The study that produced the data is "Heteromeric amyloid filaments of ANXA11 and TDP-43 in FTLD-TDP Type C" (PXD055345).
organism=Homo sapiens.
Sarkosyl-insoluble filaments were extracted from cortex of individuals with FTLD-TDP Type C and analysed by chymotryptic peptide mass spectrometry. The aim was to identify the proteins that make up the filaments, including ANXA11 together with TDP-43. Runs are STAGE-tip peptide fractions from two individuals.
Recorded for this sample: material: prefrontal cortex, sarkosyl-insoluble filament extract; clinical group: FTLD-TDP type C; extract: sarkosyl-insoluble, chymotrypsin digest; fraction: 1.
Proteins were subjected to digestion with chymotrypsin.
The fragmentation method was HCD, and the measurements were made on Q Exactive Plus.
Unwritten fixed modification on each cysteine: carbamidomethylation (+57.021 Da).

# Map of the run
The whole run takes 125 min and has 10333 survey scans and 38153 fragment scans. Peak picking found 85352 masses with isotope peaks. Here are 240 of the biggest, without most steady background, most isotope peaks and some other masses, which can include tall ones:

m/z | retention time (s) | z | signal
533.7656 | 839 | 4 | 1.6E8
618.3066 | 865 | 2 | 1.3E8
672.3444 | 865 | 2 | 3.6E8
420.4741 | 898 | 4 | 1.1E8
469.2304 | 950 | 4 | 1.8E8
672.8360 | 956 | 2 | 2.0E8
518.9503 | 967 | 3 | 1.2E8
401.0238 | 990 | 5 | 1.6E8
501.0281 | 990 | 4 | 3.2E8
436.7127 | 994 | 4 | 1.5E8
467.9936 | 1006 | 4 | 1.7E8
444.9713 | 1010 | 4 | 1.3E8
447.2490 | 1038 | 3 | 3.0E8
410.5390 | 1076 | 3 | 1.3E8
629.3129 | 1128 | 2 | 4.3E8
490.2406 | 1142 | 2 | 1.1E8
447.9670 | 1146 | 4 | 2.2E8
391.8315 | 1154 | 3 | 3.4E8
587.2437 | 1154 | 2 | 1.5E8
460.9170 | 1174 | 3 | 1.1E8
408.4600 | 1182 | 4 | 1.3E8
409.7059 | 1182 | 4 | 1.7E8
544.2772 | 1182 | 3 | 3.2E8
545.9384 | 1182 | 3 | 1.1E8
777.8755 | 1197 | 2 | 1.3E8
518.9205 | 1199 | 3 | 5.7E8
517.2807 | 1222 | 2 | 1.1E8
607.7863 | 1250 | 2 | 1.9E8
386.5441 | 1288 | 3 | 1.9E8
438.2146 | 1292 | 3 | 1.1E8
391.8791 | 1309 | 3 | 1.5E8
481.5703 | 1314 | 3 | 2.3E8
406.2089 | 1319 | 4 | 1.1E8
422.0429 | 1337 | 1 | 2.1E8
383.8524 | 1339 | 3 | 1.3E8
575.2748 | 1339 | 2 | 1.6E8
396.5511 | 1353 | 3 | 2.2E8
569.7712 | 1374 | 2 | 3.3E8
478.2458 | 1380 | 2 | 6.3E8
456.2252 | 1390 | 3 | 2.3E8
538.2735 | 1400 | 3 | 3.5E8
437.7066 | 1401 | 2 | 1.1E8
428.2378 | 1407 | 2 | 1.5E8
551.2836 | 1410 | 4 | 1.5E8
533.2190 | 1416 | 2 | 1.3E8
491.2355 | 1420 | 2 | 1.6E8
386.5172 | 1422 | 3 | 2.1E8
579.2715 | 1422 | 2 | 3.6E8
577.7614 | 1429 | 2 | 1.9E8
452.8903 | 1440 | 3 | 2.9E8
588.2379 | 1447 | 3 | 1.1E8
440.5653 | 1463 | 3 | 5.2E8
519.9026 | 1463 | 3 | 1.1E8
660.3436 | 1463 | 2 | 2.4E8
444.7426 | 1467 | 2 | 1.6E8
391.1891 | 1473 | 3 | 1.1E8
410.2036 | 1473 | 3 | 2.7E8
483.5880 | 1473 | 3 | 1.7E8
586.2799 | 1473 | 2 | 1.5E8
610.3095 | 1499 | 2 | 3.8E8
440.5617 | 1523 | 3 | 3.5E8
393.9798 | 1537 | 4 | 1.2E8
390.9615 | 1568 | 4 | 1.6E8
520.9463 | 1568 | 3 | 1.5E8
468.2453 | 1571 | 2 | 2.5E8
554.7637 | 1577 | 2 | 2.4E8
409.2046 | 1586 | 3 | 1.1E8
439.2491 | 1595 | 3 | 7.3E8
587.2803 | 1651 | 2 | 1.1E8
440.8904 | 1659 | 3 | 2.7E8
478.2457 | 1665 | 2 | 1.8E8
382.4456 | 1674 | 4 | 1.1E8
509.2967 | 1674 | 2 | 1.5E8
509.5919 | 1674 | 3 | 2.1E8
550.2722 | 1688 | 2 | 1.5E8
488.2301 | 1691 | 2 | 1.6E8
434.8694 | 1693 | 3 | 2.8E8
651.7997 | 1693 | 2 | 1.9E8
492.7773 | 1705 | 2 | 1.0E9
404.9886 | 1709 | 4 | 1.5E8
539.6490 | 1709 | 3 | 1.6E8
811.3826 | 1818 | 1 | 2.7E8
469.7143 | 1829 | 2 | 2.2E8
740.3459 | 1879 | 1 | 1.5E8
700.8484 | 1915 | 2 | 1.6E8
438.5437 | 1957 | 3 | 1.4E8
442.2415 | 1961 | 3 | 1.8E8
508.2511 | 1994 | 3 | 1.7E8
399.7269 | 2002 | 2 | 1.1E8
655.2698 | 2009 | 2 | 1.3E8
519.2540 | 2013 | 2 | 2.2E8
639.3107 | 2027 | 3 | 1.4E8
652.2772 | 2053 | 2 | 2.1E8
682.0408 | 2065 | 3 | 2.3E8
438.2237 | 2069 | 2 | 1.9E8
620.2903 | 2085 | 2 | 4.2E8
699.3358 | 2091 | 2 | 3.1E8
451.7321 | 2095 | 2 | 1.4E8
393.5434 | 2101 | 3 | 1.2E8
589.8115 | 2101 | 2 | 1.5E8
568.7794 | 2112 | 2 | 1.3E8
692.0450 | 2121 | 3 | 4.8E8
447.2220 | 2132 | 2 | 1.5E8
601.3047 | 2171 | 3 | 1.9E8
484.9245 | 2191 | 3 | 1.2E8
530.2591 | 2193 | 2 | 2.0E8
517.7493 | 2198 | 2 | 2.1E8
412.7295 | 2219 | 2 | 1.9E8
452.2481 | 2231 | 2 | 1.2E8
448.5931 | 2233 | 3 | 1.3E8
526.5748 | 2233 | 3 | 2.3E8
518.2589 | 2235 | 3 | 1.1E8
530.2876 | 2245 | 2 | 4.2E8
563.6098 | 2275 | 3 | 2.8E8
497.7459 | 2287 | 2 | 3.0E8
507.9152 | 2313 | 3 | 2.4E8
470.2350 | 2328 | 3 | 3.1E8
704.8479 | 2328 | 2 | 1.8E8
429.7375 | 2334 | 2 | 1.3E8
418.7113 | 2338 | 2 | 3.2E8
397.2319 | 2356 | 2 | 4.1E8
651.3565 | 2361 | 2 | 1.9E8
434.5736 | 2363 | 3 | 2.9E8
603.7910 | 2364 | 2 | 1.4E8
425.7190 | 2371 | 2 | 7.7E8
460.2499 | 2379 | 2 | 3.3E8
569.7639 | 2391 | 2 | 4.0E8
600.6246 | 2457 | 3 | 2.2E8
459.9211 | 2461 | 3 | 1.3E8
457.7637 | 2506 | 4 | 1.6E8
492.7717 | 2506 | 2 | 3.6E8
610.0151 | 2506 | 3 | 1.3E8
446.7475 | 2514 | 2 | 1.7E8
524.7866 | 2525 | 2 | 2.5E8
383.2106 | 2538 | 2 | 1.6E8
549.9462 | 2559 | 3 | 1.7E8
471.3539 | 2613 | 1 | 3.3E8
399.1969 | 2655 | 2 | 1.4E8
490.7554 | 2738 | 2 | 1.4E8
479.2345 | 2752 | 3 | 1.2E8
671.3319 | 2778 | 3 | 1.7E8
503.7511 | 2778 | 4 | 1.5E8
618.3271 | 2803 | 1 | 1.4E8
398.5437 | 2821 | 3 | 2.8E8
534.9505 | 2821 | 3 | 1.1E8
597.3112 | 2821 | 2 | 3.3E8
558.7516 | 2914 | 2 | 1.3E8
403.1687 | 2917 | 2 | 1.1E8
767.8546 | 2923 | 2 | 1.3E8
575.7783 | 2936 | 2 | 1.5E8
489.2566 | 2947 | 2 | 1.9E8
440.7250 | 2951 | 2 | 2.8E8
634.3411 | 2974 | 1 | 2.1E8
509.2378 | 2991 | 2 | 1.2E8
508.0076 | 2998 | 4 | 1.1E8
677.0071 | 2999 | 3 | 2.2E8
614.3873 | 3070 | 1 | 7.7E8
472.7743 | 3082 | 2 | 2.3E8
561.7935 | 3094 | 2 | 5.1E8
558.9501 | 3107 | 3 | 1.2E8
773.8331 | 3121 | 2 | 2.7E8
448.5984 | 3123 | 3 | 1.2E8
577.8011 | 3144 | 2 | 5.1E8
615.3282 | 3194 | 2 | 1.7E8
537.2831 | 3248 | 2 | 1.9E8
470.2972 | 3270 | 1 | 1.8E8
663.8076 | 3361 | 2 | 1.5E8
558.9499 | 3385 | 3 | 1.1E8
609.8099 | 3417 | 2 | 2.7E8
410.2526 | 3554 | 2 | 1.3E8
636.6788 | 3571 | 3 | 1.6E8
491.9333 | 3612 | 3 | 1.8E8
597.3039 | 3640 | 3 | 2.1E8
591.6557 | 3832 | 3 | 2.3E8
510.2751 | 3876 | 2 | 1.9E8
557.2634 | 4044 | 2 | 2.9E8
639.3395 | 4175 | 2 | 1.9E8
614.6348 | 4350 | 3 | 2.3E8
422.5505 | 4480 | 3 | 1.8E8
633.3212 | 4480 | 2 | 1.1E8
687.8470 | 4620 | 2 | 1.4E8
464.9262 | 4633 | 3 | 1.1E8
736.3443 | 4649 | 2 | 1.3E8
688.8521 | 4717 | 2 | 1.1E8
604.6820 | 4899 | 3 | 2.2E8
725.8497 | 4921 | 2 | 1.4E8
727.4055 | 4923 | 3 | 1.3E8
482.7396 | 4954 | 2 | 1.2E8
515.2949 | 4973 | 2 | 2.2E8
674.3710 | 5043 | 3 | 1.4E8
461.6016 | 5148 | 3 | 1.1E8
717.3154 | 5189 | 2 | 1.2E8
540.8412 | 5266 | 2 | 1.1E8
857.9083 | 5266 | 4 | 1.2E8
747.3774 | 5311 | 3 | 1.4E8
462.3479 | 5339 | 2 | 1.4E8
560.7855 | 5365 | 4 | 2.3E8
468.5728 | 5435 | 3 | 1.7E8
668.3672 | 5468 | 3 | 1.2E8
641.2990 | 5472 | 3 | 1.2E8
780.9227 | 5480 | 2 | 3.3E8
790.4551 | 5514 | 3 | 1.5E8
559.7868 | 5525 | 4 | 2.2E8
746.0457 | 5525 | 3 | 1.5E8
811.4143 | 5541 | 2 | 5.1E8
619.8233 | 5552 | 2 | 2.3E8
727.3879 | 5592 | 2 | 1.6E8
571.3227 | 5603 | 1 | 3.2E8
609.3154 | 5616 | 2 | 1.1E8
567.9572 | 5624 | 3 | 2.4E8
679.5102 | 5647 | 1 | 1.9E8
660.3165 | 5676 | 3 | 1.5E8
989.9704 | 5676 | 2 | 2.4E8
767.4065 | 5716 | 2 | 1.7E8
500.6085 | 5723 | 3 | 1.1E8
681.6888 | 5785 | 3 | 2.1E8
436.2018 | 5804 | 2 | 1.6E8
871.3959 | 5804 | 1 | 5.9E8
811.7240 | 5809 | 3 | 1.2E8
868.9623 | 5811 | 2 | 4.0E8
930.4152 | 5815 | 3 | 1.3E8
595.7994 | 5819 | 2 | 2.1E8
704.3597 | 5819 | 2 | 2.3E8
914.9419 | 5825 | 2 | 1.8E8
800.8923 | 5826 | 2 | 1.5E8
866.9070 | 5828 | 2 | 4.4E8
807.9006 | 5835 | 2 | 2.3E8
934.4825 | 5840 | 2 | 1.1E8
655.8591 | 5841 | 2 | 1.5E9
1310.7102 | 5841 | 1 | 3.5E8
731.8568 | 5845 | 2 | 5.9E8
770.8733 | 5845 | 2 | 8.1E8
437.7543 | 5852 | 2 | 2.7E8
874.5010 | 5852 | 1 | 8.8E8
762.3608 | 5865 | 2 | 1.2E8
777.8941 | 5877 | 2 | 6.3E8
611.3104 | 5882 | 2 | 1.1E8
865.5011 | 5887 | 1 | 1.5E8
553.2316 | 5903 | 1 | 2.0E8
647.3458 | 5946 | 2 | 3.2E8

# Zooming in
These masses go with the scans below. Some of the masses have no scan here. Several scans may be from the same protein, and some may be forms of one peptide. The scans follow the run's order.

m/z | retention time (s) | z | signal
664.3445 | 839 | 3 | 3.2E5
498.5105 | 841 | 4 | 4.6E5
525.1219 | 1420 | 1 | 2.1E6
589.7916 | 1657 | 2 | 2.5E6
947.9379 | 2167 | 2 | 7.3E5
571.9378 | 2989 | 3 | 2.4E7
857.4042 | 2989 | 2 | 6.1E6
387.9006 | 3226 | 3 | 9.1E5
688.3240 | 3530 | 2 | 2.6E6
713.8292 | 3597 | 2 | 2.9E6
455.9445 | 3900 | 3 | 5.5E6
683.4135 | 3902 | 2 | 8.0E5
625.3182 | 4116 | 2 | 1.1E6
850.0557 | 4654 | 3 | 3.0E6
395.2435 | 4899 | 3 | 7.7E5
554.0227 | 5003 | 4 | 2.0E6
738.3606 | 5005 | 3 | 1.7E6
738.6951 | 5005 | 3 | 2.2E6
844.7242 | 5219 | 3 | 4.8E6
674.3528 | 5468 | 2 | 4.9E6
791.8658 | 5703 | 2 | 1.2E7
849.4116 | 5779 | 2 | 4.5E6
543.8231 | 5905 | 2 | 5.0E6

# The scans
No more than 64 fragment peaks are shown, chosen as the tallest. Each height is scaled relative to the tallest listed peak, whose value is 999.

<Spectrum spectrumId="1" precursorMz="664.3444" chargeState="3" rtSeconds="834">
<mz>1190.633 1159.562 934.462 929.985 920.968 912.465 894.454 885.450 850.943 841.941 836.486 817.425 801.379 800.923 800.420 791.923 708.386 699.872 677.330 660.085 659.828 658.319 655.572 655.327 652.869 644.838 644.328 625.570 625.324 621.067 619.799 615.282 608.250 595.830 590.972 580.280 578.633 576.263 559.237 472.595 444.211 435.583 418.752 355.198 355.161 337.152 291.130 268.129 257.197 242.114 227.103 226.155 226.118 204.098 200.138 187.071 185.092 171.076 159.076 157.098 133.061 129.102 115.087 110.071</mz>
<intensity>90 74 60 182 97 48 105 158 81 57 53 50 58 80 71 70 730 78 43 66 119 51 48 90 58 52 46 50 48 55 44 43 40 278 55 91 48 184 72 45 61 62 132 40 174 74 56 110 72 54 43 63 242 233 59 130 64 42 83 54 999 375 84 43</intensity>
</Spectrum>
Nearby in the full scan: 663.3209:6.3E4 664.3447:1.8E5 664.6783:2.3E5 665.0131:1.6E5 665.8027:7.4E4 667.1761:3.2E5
Marked peaks:
133.06	y(1) +N
204.10	y(2) +A
291.13	y(3) +S
576.26	y(6) +PST
801.38	y(8) +PQ
257.20	b(2) +KK
129.10	b(2)++
418.75	b(7)++
595.83	b(10)++ +PEQ
708.39	b(12)++ +PQ
800.42	b(14)++ +PS
850.94	b(15)++ +T
929.99	b(17)++ +SA
187.07	y(2)-NH3
559.24	y(6)-NH3
699.87	b(12)-NH3++
791.92	b(14)-NH3++
841.94	b(15)-H2O++
157.10	internal PS-CO
159.08	internal SA
185.09	internal PS
226.12	internal PQ
226.16	internal KP
227.10	internal EP
337.15	internal EPQ-H2O
355.16	internal EPQ
355.20	internal PKE
444.21	internal PSTSA
677.33	internal PQPEQP
800.92	b(14)++ M+1
Leading candidate: KKPKEPQPEQPQPSTSAN (90%)

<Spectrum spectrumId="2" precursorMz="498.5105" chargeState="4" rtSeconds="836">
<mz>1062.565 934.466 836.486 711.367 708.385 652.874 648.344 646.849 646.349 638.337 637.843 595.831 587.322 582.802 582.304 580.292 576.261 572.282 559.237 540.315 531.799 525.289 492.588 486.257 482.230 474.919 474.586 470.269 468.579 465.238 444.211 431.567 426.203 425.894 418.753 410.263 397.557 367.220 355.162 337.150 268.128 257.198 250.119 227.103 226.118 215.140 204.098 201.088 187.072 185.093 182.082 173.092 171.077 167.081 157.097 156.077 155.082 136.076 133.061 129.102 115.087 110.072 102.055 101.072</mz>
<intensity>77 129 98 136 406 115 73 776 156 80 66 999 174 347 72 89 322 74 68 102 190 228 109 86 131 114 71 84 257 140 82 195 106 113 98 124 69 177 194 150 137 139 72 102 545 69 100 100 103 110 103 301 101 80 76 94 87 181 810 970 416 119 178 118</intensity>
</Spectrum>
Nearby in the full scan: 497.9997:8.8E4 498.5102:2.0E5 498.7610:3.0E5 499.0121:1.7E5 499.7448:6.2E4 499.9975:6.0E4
Same neutral mass as scan 1, in a different charge state and at about the same time. Shared peaks include that scan's b(2), b(2)++, b(7)++, b(10)++, b(12)++, y(1), y(2) and y(6).
Marked peaks:
133.06	y(1) +N
204.10	y(2) +A
576.26	y(6)
257.20	b(2) +KK
129.10	b(2)++
418.75	b(7)++
531.80	b(9)++ +PE
595.83	b(10)++ +Q
397.56	b(10)+++
708.39	b(12)++ +PQ
187.07	y(2)-NH3
559.24	y(6)-NH3
587.32	b(10)-NH3++
337.15	internal EPQ-H2O
355.16	internal EPQ
444.21	internal PSTSA
101.07	imm. Q
102.06	imm. E
Leading candidate: KKPKEPQPEQPQPSTSAN (90%)

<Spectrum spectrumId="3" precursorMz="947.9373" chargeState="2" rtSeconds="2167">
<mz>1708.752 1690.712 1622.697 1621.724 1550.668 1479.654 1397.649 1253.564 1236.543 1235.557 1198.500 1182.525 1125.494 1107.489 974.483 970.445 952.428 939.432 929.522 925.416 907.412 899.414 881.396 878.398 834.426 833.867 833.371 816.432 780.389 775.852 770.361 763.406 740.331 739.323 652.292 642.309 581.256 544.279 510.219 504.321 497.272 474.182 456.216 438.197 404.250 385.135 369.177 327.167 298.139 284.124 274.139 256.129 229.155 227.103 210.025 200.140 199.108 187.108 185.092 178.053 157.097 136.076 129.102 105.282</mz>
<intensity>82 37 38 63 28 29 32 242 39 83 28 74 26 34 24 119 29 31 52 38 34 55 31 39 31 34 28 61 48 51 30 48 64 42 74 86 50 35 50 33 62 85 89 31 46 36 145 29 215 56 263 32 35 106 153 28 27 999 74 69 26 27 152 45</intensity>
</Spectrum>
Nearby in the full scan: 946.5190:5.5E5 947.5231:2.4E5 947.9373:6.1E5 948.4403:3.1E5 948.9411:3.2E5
Marked peaks:
187.11	y(2) +PA
274.14	y(3) +S
642.31	y(7)
925.42	y(10) +PDA
1125.49	y(12) +EA
474.18	b(5)
770.36	b(8) +KPA
899.41	b(9) +E
970.45	b(10) +A
1182.53	b(12) +PD
1253.56	b(13) +A
1479.65	b(15) +PE
740.33	b(15)++
775.85	b(16)++ +A
1621.72	b(17) +A
1708.75	b(18) +S
256.13	y(3)-H2O
327.17	y(4)-H2O
907.41	y(10)-H2O
1107.49	y(12)-H2O
385.14	b(4)-H2O
881.40	b(9)-H2O
952.43	b(10)-H2O
1235.56	b(13)-H2O
1236.54	b(13)-NH3
939.43	parent-NH3++
157.10	internal SP-CO
185.09	internal SP
199.11	internal PE-CO
200.14	internal AK
227.10	internal PE
284.12	internal APD
298.14	internal PAE
369.18	internal PAEA
510.22	internal PDAPE
581.26	internal PAEAPD
Leading candidate: ESDAAKPAEAPDAPEAASPA (99%)

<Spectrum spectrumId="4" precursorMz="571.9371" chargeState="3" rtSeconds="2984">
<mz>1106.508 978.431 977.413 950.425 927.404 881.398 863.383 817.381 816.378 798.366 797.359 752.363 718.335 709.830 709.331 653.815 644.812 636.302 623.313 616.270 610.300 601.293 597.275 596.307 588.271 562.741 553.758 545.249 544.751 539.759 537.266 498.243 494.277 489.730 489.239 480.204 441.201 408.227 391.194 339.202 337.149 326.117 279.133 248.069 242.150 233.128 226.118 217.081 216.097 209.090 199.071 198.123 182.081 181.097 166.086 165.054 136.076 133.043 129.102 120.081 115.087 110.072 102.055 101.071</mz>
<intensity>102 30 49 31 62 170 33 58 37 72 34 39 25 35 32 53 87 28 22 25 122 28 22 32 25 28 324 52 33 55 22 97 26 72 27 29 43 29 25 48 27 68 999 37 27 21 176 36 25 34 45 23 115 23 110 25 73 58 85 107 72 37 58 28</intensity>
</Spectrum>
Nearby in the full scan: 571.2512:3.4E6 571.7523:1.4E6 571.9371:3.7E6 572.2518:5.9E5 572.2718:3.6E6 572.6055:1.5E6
Marked peaks:
182.08	y(1) +Y
279.13	y(2) +P
623.31	b(5)
881.40	b(7) +EE
441.20	b(7)++
489.73	b(8)++ +P
1106.51	b(9) +Q
553.76	b(9)++
610.30	b(10)++ +L
653.82	b(11)++ +S
718.34	b(12)++ +E
816.38	y(7)-NH3
339.20	b(3)-H2O
863.38	b(7)-H2O
544.75	b(9)-H2O++
545.25	b(9)-NH3++
601.29	b(10)-H2O++
644.81	b(11)-H2O++
709.33	b(12)-H2O++
709.83	b(12)-NH3++
198.12	internal PQ-CO
199.07	internal SE-H2O
217.08	internal SE
226.12	internal PQ
242.15	internal QL
101.07	imm. Q
102.06	imm. E
110.07	imm. H
136.08	imm. Y
Leading candidate: KLDHEEEPQLSEPY (99%)

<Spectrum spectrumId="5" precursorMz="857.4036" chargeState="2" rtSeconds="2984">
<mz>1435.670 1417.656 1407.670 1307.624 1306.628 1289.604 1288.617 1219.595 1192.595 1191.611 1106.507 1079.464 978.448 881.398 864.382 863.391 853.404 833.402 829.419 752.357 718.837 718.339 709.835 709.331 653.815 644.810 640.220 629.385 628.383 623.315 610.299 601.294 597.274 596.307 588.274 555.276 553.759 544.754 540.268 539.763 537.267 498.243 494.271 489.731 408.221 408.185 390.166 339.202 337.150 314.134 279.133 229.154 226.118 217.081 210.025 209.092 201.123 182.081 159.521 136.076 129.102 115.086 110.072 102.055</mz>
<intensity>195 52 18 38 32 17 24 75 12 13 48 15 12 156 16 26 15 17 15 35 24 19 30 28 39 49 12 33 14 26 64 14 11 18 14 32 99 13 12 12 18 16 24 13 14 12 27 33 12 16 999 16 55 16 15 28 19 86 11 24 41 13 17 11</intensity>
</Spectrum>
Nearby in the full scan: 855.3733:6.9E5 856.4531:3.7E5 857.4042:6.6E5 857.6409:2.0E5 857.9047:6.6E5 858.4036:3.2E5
Same neutral mass as scan 4, in a different charge state and at about the same time. The peaks in common include that scan's b(8)++, b(9), b(9)++, b(10)++, b(11)++, b(12)++, y(1) and y(2).
Marked peaks:
182.08	y(1) +Y
279.13	y(2) +P
833.40	y(7)
494.27	b(4)
623.32	b(5) +E
752.36	b(6) +E
881.40	b(7) +E
978.45	b(8) +P
489.73	b(8)++
1106.51	b(9) +Q
553.76	b(9)++
1219.60	b(10) +L
610.30	b(10)++
1306.63	b(11) +S
653.82	b(11)++
1435.67	b(12) +E
718.34	b(12)++
390.17	y(3)-H2O
339.20	b(3)-H2O
863.39	b(7)-H2O
544.75	b(9)-H2O++
601.29	b(10)-H2O++
1288.62	b(11)-H2O
1289.60	b(11)-NH3
644.81	b(11)-H2O++
1417.66	b(12)-H2O
709.33	b(12)-H2O++
853.40	a(7)
1407.67	a(12)
201.12	internal LS
217.08	internal SE
226.12	internal PQ
314.13	internal SEP
555.28	internal PQLSE
102.06	imm. E
110.07	imm. H
136.08	imm. Y
709.84	b(12)-H2O++ M+1
718.84	b(12)++ M+1
1307.62	b(11) M+1
Leading candidate: KLDHEEEPQLSEPY (99%)

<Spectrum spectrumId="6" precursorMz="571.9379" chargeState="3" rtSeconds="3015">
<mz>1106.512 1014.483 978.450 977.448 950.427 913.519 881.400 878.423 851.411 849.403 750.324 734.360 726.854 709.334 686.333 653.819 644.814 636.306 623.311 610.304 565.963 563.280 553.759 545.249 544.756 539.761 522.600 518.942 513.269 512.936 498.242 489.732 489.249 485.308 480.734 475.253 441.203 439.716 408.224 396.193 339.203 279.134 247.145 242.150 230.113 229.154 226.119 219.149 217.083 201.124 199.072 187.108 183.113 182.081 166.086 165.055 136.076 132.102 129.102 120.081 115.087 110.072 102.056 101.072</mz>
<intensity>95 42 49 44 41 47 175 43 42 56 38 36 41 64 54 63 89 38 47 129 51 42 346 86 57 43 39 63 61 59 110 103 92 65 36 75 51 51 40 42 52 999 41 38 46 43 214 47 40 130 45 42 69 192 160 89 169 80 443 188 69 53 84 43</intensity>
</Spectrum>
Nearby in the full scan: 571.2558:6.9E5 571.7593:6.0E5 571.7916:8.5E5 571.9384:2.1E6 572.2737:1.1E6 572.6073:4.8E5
Same neutral mass as scan 5, in a different charge state. Shared peaks include scan 5's b(8), b(8)++, b(9), b(9)++, b(10)++, b(11)++, y(1) and y(2).
Marked peaks:
182.08	y(1) +Y
279.13	y(2) +P
623.31	b(5)
881.40	b(7) +EE
441.20	b(7)++
978.45	b(8) +P
489.73	b(8)++
1106.51	b(9) +Q
553.76	b(9)++
610.30	b(10)++ +L
653.82	b(11)++ +S
339.20	b(3)-H2O
544.76	b(9)-H2O++
545.25	b(9)-NH3++
644.81	b(11)-H2O++
709.33	b(12)-H2O++
183.11	internal LS-H2O
199.07	internal SE-H2O
201.12	internal LS
217.08	internal SE
226.12	internal PQ
242.15	internal QL
101.07	imm. Q
102.06	imm. E
110.07	imm. H
136.08	imm. Y
Leading candidate: KLDHEEEPQLSEPY (99%)

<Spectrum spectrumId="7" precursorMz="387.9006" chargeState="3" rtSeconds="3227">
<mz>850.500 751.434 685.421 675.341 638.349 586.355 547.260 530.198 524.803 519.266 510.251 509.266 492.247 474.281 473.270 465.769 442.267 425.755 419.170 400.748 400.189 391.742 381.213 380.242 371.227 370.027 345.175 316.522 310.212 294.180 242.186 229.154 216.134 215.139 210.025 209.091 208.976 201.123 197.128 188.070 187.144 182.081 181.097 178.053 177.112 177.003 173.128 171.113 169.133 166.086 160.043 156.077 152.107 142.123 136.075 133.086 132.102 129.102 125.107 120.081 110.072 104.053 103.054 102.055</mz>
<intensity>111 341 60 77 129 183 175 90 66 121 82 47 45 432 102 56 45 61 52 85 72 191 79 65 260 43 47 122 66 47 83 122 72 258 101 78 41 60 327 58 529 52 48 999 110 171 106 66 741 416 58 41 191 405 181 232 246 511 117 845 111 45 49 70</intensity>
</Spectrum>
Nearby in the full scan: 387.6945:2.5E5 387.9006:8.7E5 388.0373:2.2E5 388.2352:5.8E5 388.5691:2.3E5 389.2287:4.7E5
Marked peaks:
166.09	y(1) +F
294.18	y(2) +K
381.21	y(3) +S
510.25	y(4) +E
638.35	y(5) +K
751.43	y(6) +L
850.50	y(7) +V
425.76	y(7)++
474.28	y(8)++ +P
316.52	y(8)+++
524.80	y(9)++ +T
215.14	b(2) +LT
492.25	y(4)-H2O
465.77	y(8)-NH3++
197.13	b(2)-H2O
187.14	a(2)
310.21	internal PVL
345.18	internal KES
371.23	internal LKE
473.27	internal KESK
102.06	imm. E
120.08	imm. F
Leading candidate: LTPVLKESKF (99%)

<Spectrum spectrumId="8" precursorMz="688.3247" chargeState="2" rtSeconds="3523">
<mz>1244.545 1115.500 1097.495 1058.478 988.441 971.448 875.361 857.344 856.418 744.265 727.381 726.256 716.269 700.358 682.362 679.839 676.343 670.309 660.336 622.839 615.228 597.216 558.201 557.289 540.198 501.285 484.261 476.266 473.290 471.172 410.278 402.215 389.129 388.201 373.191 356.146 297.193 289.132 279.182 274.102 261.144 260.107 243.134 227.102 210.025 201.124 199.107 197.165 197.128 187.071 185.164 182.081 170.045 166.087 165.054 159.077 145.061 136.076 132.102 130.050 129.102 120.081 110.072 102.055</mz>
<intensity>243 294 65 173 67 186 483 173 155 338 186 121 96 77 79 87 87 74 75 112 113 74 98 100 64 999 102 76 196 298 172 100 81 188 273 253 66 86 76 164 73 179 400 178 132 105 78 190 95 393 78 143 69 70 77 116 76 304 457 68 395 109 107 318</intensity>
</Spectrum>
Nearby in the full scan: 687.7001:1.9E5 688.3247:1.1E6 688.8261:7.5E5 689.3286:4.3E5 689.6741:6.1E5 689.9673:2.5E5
Marked peaks:
132.10	y(1) +L
261.14	y(2) +E
875.36	y(8)
988.44	y(9) +L
289.13	b(2) +KC
388.20	b(3) +V
501.29	b(4) +L
727.38	b(6) +PE
856.42	b(7) +E
971.45	b(8) +D
1058.48	b(9) +S
1115.50	b(10) +G
1244.55	b(11) +E
243.13	y(2)-H2O
857.34	y(8)-H2O
484.26	b(4)-NH3
1097.50	b(10)-H2O
473.29	a(4)
274.10	internal SGE
356.15	internal PEE
373.19	internal CVL
389.13	internal EDSG
471.17	internal PEED
558.20	internal PEEDS
615.23	internal PEEDSG
102.06	imm. E
Leading candidate: KCVLPEEDSGEL (99%)

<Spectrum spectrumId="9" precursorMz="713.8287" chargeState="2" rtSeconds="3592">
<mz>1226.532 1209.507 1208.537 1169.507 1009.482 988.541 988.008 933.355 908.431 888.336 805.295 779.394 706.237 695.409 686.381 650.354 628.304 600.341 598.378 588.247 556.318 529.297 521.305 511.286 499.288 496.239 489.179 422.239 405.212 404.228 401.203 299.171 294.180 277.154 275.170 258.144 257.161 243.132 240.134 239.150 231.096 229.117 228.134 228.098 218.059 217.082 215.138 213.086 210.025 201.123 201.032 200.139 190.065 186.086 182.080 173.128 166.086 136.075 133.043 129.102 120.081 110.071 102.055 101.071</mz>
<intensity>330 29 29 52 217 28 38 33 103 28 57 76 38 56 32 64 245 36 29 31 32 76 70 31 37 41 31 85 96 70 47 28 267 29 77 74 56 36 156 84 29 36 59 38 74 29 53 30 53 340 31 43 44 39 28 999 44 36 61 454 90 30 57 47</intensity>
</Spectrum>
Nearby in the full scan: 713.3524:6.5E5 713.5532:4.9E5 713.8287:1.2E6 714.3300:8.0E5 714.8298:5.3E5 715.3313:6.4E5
Marked peaks:
166.09	y(1) +F
294.18	y(2) +K
422.24	y(3) +Q
521.31	y(4) +V
650.35	y(5) +E
779.39	y(6) +E
908.43	y(7) +E
1009.48	y(8) +T
1169.51	y(9) +C
1226.53	y(10) +G
201.12	b(2) +SL
258.14	b(3) +G
277.15	y(2)-NH3
404.23	y(3)-H2O
405.21	y(3)-NH3
496.24	y(8)-H2O++
1209.51	y(10)-NH3
240.13	b(3)-H2O
888.34	b(8)-H2O
173.13	a(2)
190.07	internal GC-CO
200.14	internal VQ-CO
213.09	internal TE-H2O
218.06	internal GC
228.13	internal VQ
229.12	internal EV
231.10	internal TE
257.16	internal QK
489.18	internal TEEE
101.07	imm. Q
102.06	imm. E
120.08	imm. F
133.04	imm. C(cam)
Leading candidate: SLGCTEEEVQKF (99%)

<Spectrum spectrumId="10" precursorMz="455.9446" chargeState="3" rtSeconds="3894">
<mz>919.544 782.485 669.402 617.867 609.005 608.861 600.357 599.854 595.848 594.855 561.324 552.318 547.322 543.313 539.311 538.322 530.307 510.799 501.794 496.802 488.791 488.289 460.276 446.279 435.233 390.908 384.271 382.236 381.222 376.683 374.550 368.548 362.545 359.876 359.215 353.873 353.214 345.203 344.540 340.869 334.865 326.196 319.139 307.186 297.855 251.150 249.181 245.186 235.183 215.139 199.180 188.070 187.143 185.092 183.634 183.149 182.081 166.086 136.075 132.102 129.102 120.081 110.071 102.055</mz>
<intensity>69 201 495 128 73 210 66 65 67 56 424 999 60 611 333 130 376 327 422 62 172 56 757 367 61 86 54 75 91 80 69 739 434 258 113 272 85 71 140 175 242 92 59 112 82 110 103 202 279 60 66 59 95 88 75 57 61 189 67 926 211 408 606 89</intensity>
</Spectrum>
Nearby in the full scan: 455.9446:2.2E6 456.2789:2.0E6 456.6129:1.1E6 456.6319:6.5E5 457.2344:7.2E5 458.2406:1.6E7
Marked peaks:
132.10	y(1) +L
245.19	y(2) +L
384.27	b(3) +RKV
249.18	b(4)++ +L
669.40	b(6) +GD
782.49	b(7) +I
919.54	b(8) +H
460.28	b(8)++
510.80	b(9)++ +T
561.32	b(10)++ +T
617.87	b(11)++ +L
183.63	b(3)-H2O++
326.20	b(6)-H2O++
501.79	b(9)-H2O++
552.32	b(10)-H2O++
608.86	b(11)-H2O++
187.14	internal TL-CO
215.14	internal TL
251.15	internal IH
110.07	imm. H
Leading candidate: RKVLGDIHTTLL (99%)

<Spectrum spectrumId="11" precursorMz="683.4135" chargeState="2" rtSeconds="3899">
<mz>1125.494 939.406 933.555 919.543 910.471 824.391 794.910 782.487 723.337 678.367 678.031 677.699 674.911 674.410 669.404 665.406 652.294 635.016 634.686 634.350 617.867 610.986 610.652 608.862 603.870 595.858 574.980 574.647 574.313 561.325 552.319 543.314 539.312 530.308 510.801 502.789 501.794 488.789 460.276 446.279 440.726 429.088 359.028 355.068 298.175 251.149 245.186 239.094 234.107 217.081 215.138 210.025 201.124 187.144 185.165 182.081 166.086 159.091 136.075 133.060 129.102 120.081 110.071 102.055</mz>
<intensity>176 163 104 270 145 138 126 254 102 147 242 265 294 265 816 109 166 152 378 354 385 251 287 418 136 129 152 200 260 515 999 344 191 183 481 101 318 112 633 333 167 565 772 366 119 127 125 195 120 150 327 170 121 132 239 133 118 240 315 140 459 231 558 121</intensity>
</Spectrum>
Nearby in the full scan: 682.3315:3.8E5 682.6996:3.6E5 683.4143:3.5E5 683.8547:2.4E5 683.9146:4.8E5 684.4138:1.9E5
Same neutral mass as scan 10, at another charge and at about the same time. The peaks in common include that scan's b(6), b(7), b(8), b(8)++, b(9)++, b(10)++, b(11)++ and y(2).
Marked peaks:
245.19	y(2) +LL
669.40	b(6)
782.49	b(7) +I
919.54	b(8) +H
460.28	b(8)++
510.80	b(9)++ +T
561.33	b(10)++ +T
617.87	b(11)++ +L
501.79	b(9)-H2O++
552.32	b(10)-H2O++
608.86	b(11)-H2O++
674.41	parent-H2O++
110.07	imm. H
674.91	parent-H2O++ M+1
Leading candidate: RKVLGDIHTTLL (95%)

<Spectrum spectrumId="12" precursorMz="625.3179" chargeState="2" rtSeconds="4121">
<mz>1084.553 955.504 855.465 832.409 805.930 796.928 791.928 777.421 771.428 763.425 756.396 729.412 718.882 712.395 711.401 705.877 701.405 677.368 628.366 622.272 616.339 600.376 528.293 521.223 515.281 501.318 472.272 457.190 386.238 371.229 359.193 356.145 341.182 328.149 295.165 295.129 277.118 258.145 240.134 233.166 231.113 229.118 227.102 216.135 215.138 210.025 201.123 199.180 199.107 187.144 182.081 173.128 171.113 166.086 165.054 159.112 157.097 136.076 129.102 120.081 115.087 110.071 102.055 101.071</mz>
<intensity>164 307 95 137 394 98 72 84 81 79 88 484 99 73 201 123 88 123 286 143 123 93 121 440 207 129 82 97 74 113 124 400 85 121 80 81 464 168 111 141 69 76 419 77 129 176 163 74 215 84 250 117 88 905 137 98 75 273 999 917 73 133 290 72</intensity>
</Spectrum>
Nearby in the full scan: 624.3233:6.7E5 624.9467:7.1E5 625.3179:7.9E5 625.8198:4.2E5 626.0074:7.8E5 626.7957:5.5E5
Marked peaks:
166.09	y(1) +F
295.13	y(2) +E
521.22	y(4) +PE
622.27	y(5) +T
258.15	b(2) +KE
359.19	b(3) +T
515.28	b(5) +GV
628.37	b(6) +I
729.41	b(7) +T
955.50	b(9) +PE
1084.55	b(10) +E
277.12	y(2)-H2O
240.13	b(2)-H2O
341.18	b(3)-H2O
711.40	b(7)-H2O
129.10	internal GV-CO
157.10	internal GV
171.11	internal TP-CO
187.14	internal IT-CO
199.11	internal TP
215.14	internal IT
227.10	internal PE
328.15	internal TPE
356.15	internal PEE
371.23	internal TGVI
457.19	internal TPEE
102.06	imm. E
120.08	imm. F
Leading candidate: KETGVITPEEF (99%)

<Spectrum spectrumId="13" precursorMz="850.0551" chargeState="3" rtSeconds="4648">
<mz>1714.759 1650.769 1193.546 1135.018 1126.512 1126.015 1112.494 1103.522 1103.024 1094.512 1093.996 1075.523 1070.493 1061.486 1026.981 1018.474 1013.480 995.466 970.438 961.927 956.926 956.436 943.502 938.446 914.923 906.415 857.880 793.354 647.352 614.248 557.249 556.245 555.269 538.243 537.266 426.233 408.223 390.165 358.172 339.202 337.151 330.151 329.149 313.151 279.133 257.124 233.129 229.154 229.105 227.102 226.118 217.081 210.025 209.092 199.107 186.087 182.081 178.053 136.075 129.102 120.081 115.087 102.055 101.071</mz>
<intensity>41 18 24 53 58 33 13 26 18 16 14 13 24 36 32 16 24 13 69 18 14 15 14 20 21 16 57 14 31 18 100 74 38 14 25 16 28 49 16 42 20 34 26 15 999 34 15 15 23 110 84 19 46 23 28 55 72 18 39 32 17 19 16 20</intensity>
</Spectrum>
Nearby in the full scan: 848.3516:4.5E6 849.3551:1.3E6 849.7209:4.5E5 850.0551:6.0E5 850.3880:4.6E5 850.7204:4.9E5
Marked peaks:
182.08	y(1) +Y
279.13	y(2) +P
186.09	b(2) +AN
257.12	b(3) +A
358.17	b(4) +T
793.35	b(14)++
1714.76	b(15) +E
857.88	b(15)++
906.42	b(16)++ +P
970.44	b(17)++ +Q
1026.98	b(18)++ +L
1070.49	b(19)++ +S
1135.02	b(20)++ +E
390.17	y(3)-H2O
1650.77	b(15)-CH4SO
961.93	b(17)-NH3++
1018.47	b(18)-NH3++
1061.49	b(19)-H2O++
1126.02	b(20)-H2O++
1126.51	b(20)-NH3++
199.11	internal EP-CO
209.09	internal EP-H2O
217.08	internal TD
226.12	internal PQ
227.10	internal EP
339.20	internal PQL
426.23	internal PQLS
101.07	imm. Q
102.06	imm. E
136.08	imm. Y
Leading candidate: ANATTDLM[+15.9949]KLDHEEEPQLSEPY picked at isotope +1 (95%)

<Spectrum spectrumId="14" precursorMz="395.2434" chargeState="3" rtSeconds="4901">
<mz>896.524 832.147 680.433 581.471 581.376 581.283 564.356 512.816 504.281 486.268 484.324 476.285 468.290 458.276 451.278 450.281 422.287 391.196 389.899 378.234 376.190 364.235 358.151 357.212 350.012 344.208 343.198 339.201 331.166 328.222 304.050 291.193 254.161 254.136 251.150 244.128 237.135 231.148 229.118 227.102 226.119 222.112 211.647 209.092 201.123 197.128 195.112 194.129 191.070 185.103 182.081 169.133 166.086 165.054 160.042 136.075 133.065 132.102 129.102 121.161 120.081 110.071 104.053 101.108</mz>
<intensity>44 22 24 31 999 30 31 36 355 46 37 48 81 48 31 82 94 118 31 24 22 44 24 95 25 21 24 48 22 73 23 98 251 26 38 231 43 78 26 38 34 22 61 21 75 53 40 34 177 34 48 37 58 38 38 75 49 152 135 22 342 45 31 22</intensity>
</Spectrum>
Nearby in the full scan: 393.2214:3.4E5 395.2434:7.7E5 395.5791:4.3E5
Marked peaks:
132.10	y(1) +L
328.22	y(3) +PV
484.32	y(4) +R
581.38	y(5) +P
291.19	y(5)++
244.13	b(2) +KD
357.21	b(3) +L
504.28	b(4) +F
226.12	b(2)-H2O
227.10	b(2)-NH3
339.20	b(3)-H2O
486.27	b(4)-H2O
101.11	a(1)
476.29	a(4)
169.13	internal VP-CO
197.13	internal VP
201.12	internal DL-CO
229.12	internal DL
254.16	internal PR
450.28	internal VPRP
120.08	imm. F
Leading candidate: KDLFVPRPVL (99%)

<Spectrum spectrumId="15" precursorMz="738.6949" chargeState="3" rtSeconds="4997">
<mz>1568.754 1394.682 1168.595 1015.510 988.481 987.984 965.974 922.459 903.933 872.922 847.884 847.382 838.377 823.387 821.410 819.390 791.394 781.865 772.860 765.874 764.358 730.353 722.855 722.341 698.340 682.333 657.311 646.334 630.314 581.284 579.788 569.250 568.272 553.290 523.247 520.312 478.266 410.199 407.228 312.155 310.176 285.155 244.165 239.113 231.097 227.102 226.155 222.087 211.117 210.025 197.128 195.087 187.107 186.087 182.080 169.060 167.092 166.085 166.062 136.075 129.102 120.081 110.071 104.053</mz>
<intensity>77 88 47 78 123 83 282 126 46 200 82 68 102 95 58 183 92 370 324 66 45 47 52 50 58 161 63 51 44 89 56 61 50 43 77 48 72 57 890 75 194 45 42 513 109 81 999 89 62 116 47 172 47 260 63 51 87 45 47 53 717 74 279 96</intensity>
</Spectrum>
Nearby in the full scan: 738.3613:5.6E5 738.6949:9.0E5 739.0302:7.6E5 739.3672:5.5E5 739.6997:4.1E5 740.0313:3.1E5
Marked peaks:
182.08	y(1) +Y
310.18	y(2) +K
407.23	y(3) +P
520.31	y(4) +I
1168.60	y(10)
1394.68	y(12) +PE
987.98	y(17)++
239.11	b(2) +TH
569.25	b(5) +GCI
682.33	b(6) +L
819.39	b(7) +H
410.20	b(7)++
523.25	b(9)++ +PE
579.79	b(10)++ +L
630.31	b(11)++ +T
781.87	b(14)++ +TDS
847.38	b(15)++ +M
903.93	b(16)++ +I
772.86	b(14)-H2O++
838.38	b(15)-H2O++
211.12	a(2)
791.39	a(7)
167.09	internal HG-CO
195.09	internal HG
226.16	internal PK
227.10	internal PE
657.31	internal PELTTD
104.05	imm. M
110.07	imm. H
136.08	imm. Y
847.88	b(15)++ M+1
988.48	y(17)++ M+1
Leading candidate: THGCILHPELTTDSMIPKY picked at isotope +1 (99%)

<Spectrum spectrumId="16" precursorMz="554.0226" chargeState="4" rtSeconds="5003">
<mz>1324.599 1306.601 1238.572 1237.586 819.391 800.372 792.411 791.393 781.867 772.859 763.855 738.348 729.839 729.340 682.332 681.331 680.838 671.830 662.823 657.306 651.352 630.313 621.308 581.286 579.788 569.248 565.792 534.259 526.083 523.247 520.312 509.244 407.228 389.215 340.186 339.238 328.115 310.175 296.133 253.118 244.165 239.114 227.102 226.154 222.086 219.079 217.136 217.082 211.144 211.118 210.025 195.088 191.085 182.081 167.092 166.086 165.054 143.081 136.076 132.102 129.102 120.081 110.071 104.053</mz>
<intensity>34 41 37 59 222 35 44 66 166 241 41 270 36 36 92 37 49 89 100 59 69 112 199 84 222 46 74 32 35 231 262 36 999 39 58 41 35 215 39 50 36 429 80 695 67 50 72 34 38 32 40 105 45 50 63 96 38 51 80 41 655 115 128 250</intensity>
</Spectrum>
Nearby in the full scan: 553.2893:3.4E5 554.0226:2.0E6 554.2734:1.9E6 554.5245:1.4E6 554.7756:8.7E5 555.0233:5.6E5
Marked peaks:
182.08	y(1) +Y
310.18	y(2) +K
407.23	y(3) +P
520.31	y(4) +I
651.35	y(5) +M
239.11	b(2) +TH
296.13	b(3) +G
569.25	b(5) +CI
682.33	b(6) +L
819.39	b(7) +H
523.25	b(9)++ +PE
579.79	b(10)++ +L
630.31	b(11)++ +T
680.84	b(12)++ +T
738.35	b(13)++ +D
781.87	b(14)++ +S
389.22	y(3)-H2O
621.31	b(11)-H2O++
671.83	b(12)-H2O++
729.34	b(13)-H2O++
772.86	b(14)-H2O++
211.12	a(2)
791.39	a(7)
167.09	internal HG-CO
191.09	internal SM-CO
195.09	internal HG
211.14	internal IP
217.08	internal TD
219.08	internal SM
226.15	internal PK
227.10	internal PE
339.24	internal IPK
340.19	internal PEL
657.31	internal PELTTD
104.05	imm. M
110.07	imm. H
136.08	imm. Y
729.84	b(13)-H2O++ M+1
Leading candidate: THGCILHPELTTDSMIPKY (99%)

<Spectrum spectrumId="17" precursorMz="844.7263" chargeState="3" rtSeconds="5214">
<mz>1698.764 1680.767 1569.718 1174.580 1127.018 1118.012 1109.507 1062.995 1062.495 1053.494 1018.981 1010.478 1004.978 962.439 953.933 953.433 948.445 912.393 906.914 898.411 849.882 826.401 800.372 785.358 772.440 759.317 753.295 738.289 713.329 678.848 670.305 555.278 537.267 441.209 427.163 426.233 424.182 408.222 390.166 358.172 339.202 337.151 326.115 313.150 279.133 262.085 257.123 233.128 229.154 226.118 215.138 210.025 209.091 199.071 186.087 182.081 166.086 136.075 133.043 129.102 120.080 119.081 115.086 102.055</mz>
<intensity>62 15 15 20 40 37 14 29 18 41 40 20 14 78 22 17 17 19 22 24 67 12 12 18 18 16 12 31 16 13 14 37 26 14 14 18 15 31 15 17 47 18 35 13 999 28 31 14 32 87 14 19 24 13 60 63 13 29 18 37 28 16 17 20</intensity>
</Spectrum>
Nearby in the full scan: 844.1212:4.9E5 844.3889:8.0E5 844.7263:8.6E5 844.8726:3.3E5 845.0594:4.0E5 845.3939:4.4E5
Marked peaks:
182.08	y(1) +Y
279.13	y(2) +P
962.44	y(8)
186.09	b(2) +AN
257.12	b(3) +A
358.17	b(4) +T
1174.58	b(11)
1569.72	b(14) +HEE
785.36	b(14)++
1698.76	b(15) +E
849.88	b(15)++
898.41	b(16)++ +P
1018.98	b(18)++ +QL
1062.50	b(19)++ +S
1127.02	b(20)++ +E
390.17	y(3)-H2O
441.21	b(5)-H2O
670.31	b(7)-NH3
953.43	b(17)-H2O++
953.93	b(17)-NH3++
1053.49	b(19)-H2O++
1118.01	b(20)-H2O++
226.12	internal PQ
339.20	internal PQL
426.23	internal PQLS
555.28	internal PQLSE
102.06	imm. E
136.08	imm. Y
1063.00	b(19)++ M+1
Leading candidate: ANATTDLMKLDHEEEPQLSEPY picked at isotope +1 (99%)

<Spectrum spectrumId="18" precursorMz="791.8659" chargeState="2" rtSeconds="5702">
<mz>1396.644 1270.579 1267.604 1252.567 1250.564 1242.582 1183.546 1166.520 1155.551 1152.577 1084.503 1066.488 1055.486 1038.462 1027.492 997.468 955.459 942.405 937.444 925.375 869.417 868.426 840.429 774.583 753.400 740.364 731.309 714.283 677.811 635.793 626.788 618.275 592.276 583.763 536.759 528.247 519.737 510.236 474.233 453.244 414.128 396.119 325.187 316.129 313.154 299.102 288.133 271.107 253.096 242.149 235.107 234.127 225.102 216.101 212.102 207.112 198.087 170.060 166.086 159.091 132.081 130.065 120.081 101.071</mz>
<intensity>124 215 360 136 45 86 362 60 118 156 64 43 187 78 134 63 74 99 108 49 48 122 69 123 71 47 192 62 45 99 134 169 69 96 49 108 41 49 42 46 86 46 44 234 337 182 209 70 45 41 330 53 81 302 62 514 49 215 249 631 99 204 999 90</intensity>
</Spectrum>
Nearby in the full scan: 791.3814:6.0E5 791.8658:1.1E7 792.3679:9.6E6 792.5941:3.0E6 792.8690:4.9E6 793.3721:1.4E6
Marked peaks:
166.09	y(1) +F
313.15	y(2) +F
528.25	y(4) +QS
1152.58	y(10)
1267.60	y(11) +D
1396.64	y(12) +E
316.13	b(2) +WE
731.31	b(6)
942.41	b(8) +PN
1055.49	b(9) +L
1183.55	b(10) +Q
592.28	b(10)++
1270.58	b(11) +S
635.79	b(11)++
510.24	y(4)-H2O
714.28	b(6)-NH3
925.38	b(8)-NH3
1038.46	b(9)-NH3
519.74	b(9)-NH3++
1166.52	b(10)-NH3
583.76	b(10)-NH3++
1252.57	b(11)-H2O
626.79	b(11)-H2O++
288.13	a(2)
1027.49	a(9)
1155.55	a(10)
1242.58	a(11)
207.11	internal SF-CO
212.10	internal PN
235.11	internal SF
242.15	internal LQ
325.19	internal PNL
453.24	internal PNLQ
101.07	imm. Q
120.08	imm. F
159.09	imm. W
Leading candidate: WEDGSRPNLQSFF (99%)

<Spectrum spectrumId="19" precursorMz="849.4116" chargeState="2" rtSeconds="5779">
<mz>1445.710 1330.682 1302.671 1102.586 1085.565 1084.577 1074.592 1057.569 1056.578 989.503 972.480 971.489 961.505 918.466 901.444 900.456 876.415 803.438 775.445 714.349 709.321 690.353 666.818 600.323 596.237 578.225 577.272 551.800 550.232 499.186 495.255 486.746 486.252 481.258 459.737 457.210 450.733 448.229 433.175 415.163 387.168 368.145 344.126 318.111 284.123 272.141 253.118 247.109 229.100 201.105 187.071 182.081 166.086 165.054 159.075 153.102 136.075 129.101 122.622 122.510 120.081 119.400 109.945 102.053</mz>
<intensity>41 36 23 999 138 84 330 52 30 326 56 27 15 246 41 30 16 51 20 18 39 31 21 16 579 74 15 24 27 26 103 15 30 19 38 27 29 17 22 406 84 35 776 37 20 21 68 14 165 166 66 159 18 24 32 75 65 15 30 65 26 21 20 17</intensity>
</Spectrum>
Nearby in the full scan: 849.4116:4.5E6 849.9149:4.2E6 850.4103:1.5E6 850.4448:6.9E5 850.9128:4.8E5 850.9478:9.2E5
Marked peaks:
182.08	y(1) +Y
253.12	y(2) +A
368.15	y(3) +D
499.19	y(4) +M
596.24	y(5) +P
709.32	y(6) +L
448.23	b(3) +QYR
577.27	b(4) +E
690.35	b(5) +L
803.44	b(6) +L
918.47	b(7) +D
459.74	b(7)++
989.50	b(8) +A
495.26	b(8)++
1102.59	b(9) +L
551.80	b(9)++
600.32	b(10)++ +P
1330.68	b(11) +M
1445.71	b(12) +D
578.23	y(5)-H2O
900.46	b(7)-H2O
901.44	b(7)-NH3
450.73	b(7)-H2O++
971.49	b(8)-H2O
972.48	b(8)-NH3
486.25	b(8)-H2O++
486.75	b(8)-NH3++
1084.58	b(9)-H2O
1085.57	b(9)-NH3
714.35	b(12)-H2O++
775.45	a(6)
961.51	a(8)
1074.59	a(9)
159.08	internal DA-CO
187.07	internal DA
201.11	internal PM-CO
229.10	internal PM
318.11	internal MDA
344.13	internal PMD
415.16	internal PMDA
457.21	internal LPMD
102.05	imm. E
136.08	imm. Y
Leading candidate: QYRELLDALPMDAY (99%)

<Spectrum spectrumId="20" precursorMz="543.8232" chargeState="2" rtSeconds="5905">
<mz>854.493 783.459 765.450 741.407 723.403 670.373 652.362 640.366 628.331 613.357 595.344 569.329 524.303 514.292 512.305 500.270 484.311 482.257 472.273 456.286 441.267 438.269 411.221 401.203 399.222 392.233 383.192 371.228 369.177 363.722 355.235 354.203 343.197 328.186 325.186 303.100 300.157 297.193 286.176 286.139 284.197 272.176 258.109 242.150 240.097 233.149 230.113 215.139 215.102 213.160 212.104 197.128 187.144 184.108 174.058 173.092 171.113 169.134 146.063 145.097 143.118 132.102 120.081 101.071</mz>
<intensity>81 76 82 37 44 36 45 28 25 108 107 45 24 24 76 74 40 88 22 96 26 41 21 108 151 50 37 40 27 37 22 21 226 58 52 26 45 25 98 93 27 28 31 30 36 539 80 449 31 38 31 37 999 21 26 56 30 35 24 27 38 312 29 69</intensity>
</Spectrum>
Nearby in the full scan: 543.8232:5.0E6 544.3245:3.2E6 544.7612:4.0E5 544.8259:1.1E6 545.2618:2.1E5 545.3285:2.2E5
Marked peaks:
132.10	y(1) +L
233.15	y(2) +T
215.14	b(2) +TL
286.18	b(3) +A
401.20	b(4) +D
500.27	b(5) +V
613.36	b(6) +L
783.46	b(8) +LG
854.49	b(9) +A
343.20	y(4)-H2O
456.29	y(5)-H2O
197.13	b(2)-H2O
383.19	b(4)-H2O
482.26	b(5)-H2O
595.34	b(6)-H2O
765.45	b(8)-H2O
187.14	a(2)
472.27	a(5)
143.12	internal LG-CO
145.10	internal AT-CO
171.11	internal LG
173.09	internal AT
212.10	internal GAT-H2O
213.16	internal VL
215.10	internal DV
230.11	internal GAT
242.15	internal LGA
284.20	internal LLG
286.14	internal ADV
300.16	internal LAD
328.19	internal DVL
355.24	internal LLGA
399.22	internal LADV
441.27	internal DVLL
Leading candidate: TLADVLLGATL (99%)

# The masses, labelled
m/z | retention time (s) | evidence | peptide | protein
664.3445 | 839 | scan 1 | KKPKEPQPEQPQPSTSAN | DDX24
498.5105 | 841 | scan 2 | KKPKEPQPEQPQPSTSAN | DDX24
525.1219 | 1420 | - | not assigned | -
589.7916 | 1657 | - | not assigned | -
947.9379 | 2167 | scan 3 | ESDAAKPAEAPDAPEAASPA | GDAP1L1
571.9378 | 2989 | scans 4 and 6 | KLDHEEEPQLSEPY | GDAP1L1
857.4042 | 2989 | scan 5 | KLDHEEEPQLSEPY | GDAP1L1
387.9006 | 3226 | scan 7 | LTPVLKESKF | ATG3
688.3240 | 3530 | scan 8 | KCVLPEEDSGEL | STRAP
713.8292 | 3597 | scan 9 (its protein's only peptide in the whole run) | SLGCTEEEVQKF | MTERF1 (rests on one peptide)
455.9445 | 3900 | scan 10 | RKVLGDIHTTLL | GDAP1L1
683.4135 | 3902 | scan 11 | RKVLGDIHTTLL | GDAP1L1
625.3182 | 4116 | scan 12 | KETGVITPEEF | ATG3
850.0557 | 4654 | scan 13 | ANATTDLM[+15.9949]KLDHEEEPQLSEPY picked at isotope +1 | GDAP1L1
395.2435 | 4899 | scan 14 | KDLFVPRPVL | DDX24
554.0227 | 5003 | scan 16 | THGCILHPELTTDSMIPKY | GDAP1L1
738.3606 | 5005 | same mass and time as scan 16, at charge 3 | THGCILHPELTTDSMIPKY | GDAP1L1
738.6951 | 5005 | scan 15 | THGCILHPELTTDSMIPKY picked at isotope +1 | GDAP1L1
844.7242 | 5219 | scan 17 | ANATTDLMKLDHEEEPQLSEPY picked at isotope +1 | GDAP1L1
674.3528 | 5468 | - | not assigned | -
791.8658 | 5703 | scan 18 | WEDGSRPNLQSFF | GDAP1L1
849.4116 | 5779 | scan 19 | QYRELLDALPMDAY | GDAP1L1
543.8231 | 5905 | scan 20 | TLADVLLGATL | GDAP1L1

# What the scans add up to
- Scans 1, 2 and 14: 2 peptides of ATP-dependent RNA helicase DDX24 (DDX24, Q9GZR7). These scans cover residues 195-204 and 842-859 of its 859 residues.
- Scans 3, 4, 5, 6, 10, 11, 13, 15, 16, 17, 18, 19 and 20: 8 peptides of Ganglioside-induced differentiation-associated protein 1-like 1 (GDAP1L1, Q96MZ0). These scans cover residues 21-40, 144-176, 186-207, 267-277, 290-302 and 312-323 of its 367 residues.
- Scans 7 and 12: 2 peptides of Ubiquitin-like-conjugating enzyme ATG3 (ATG3, Q9NT62). These scans cover residues 19-39 of its 314 residues.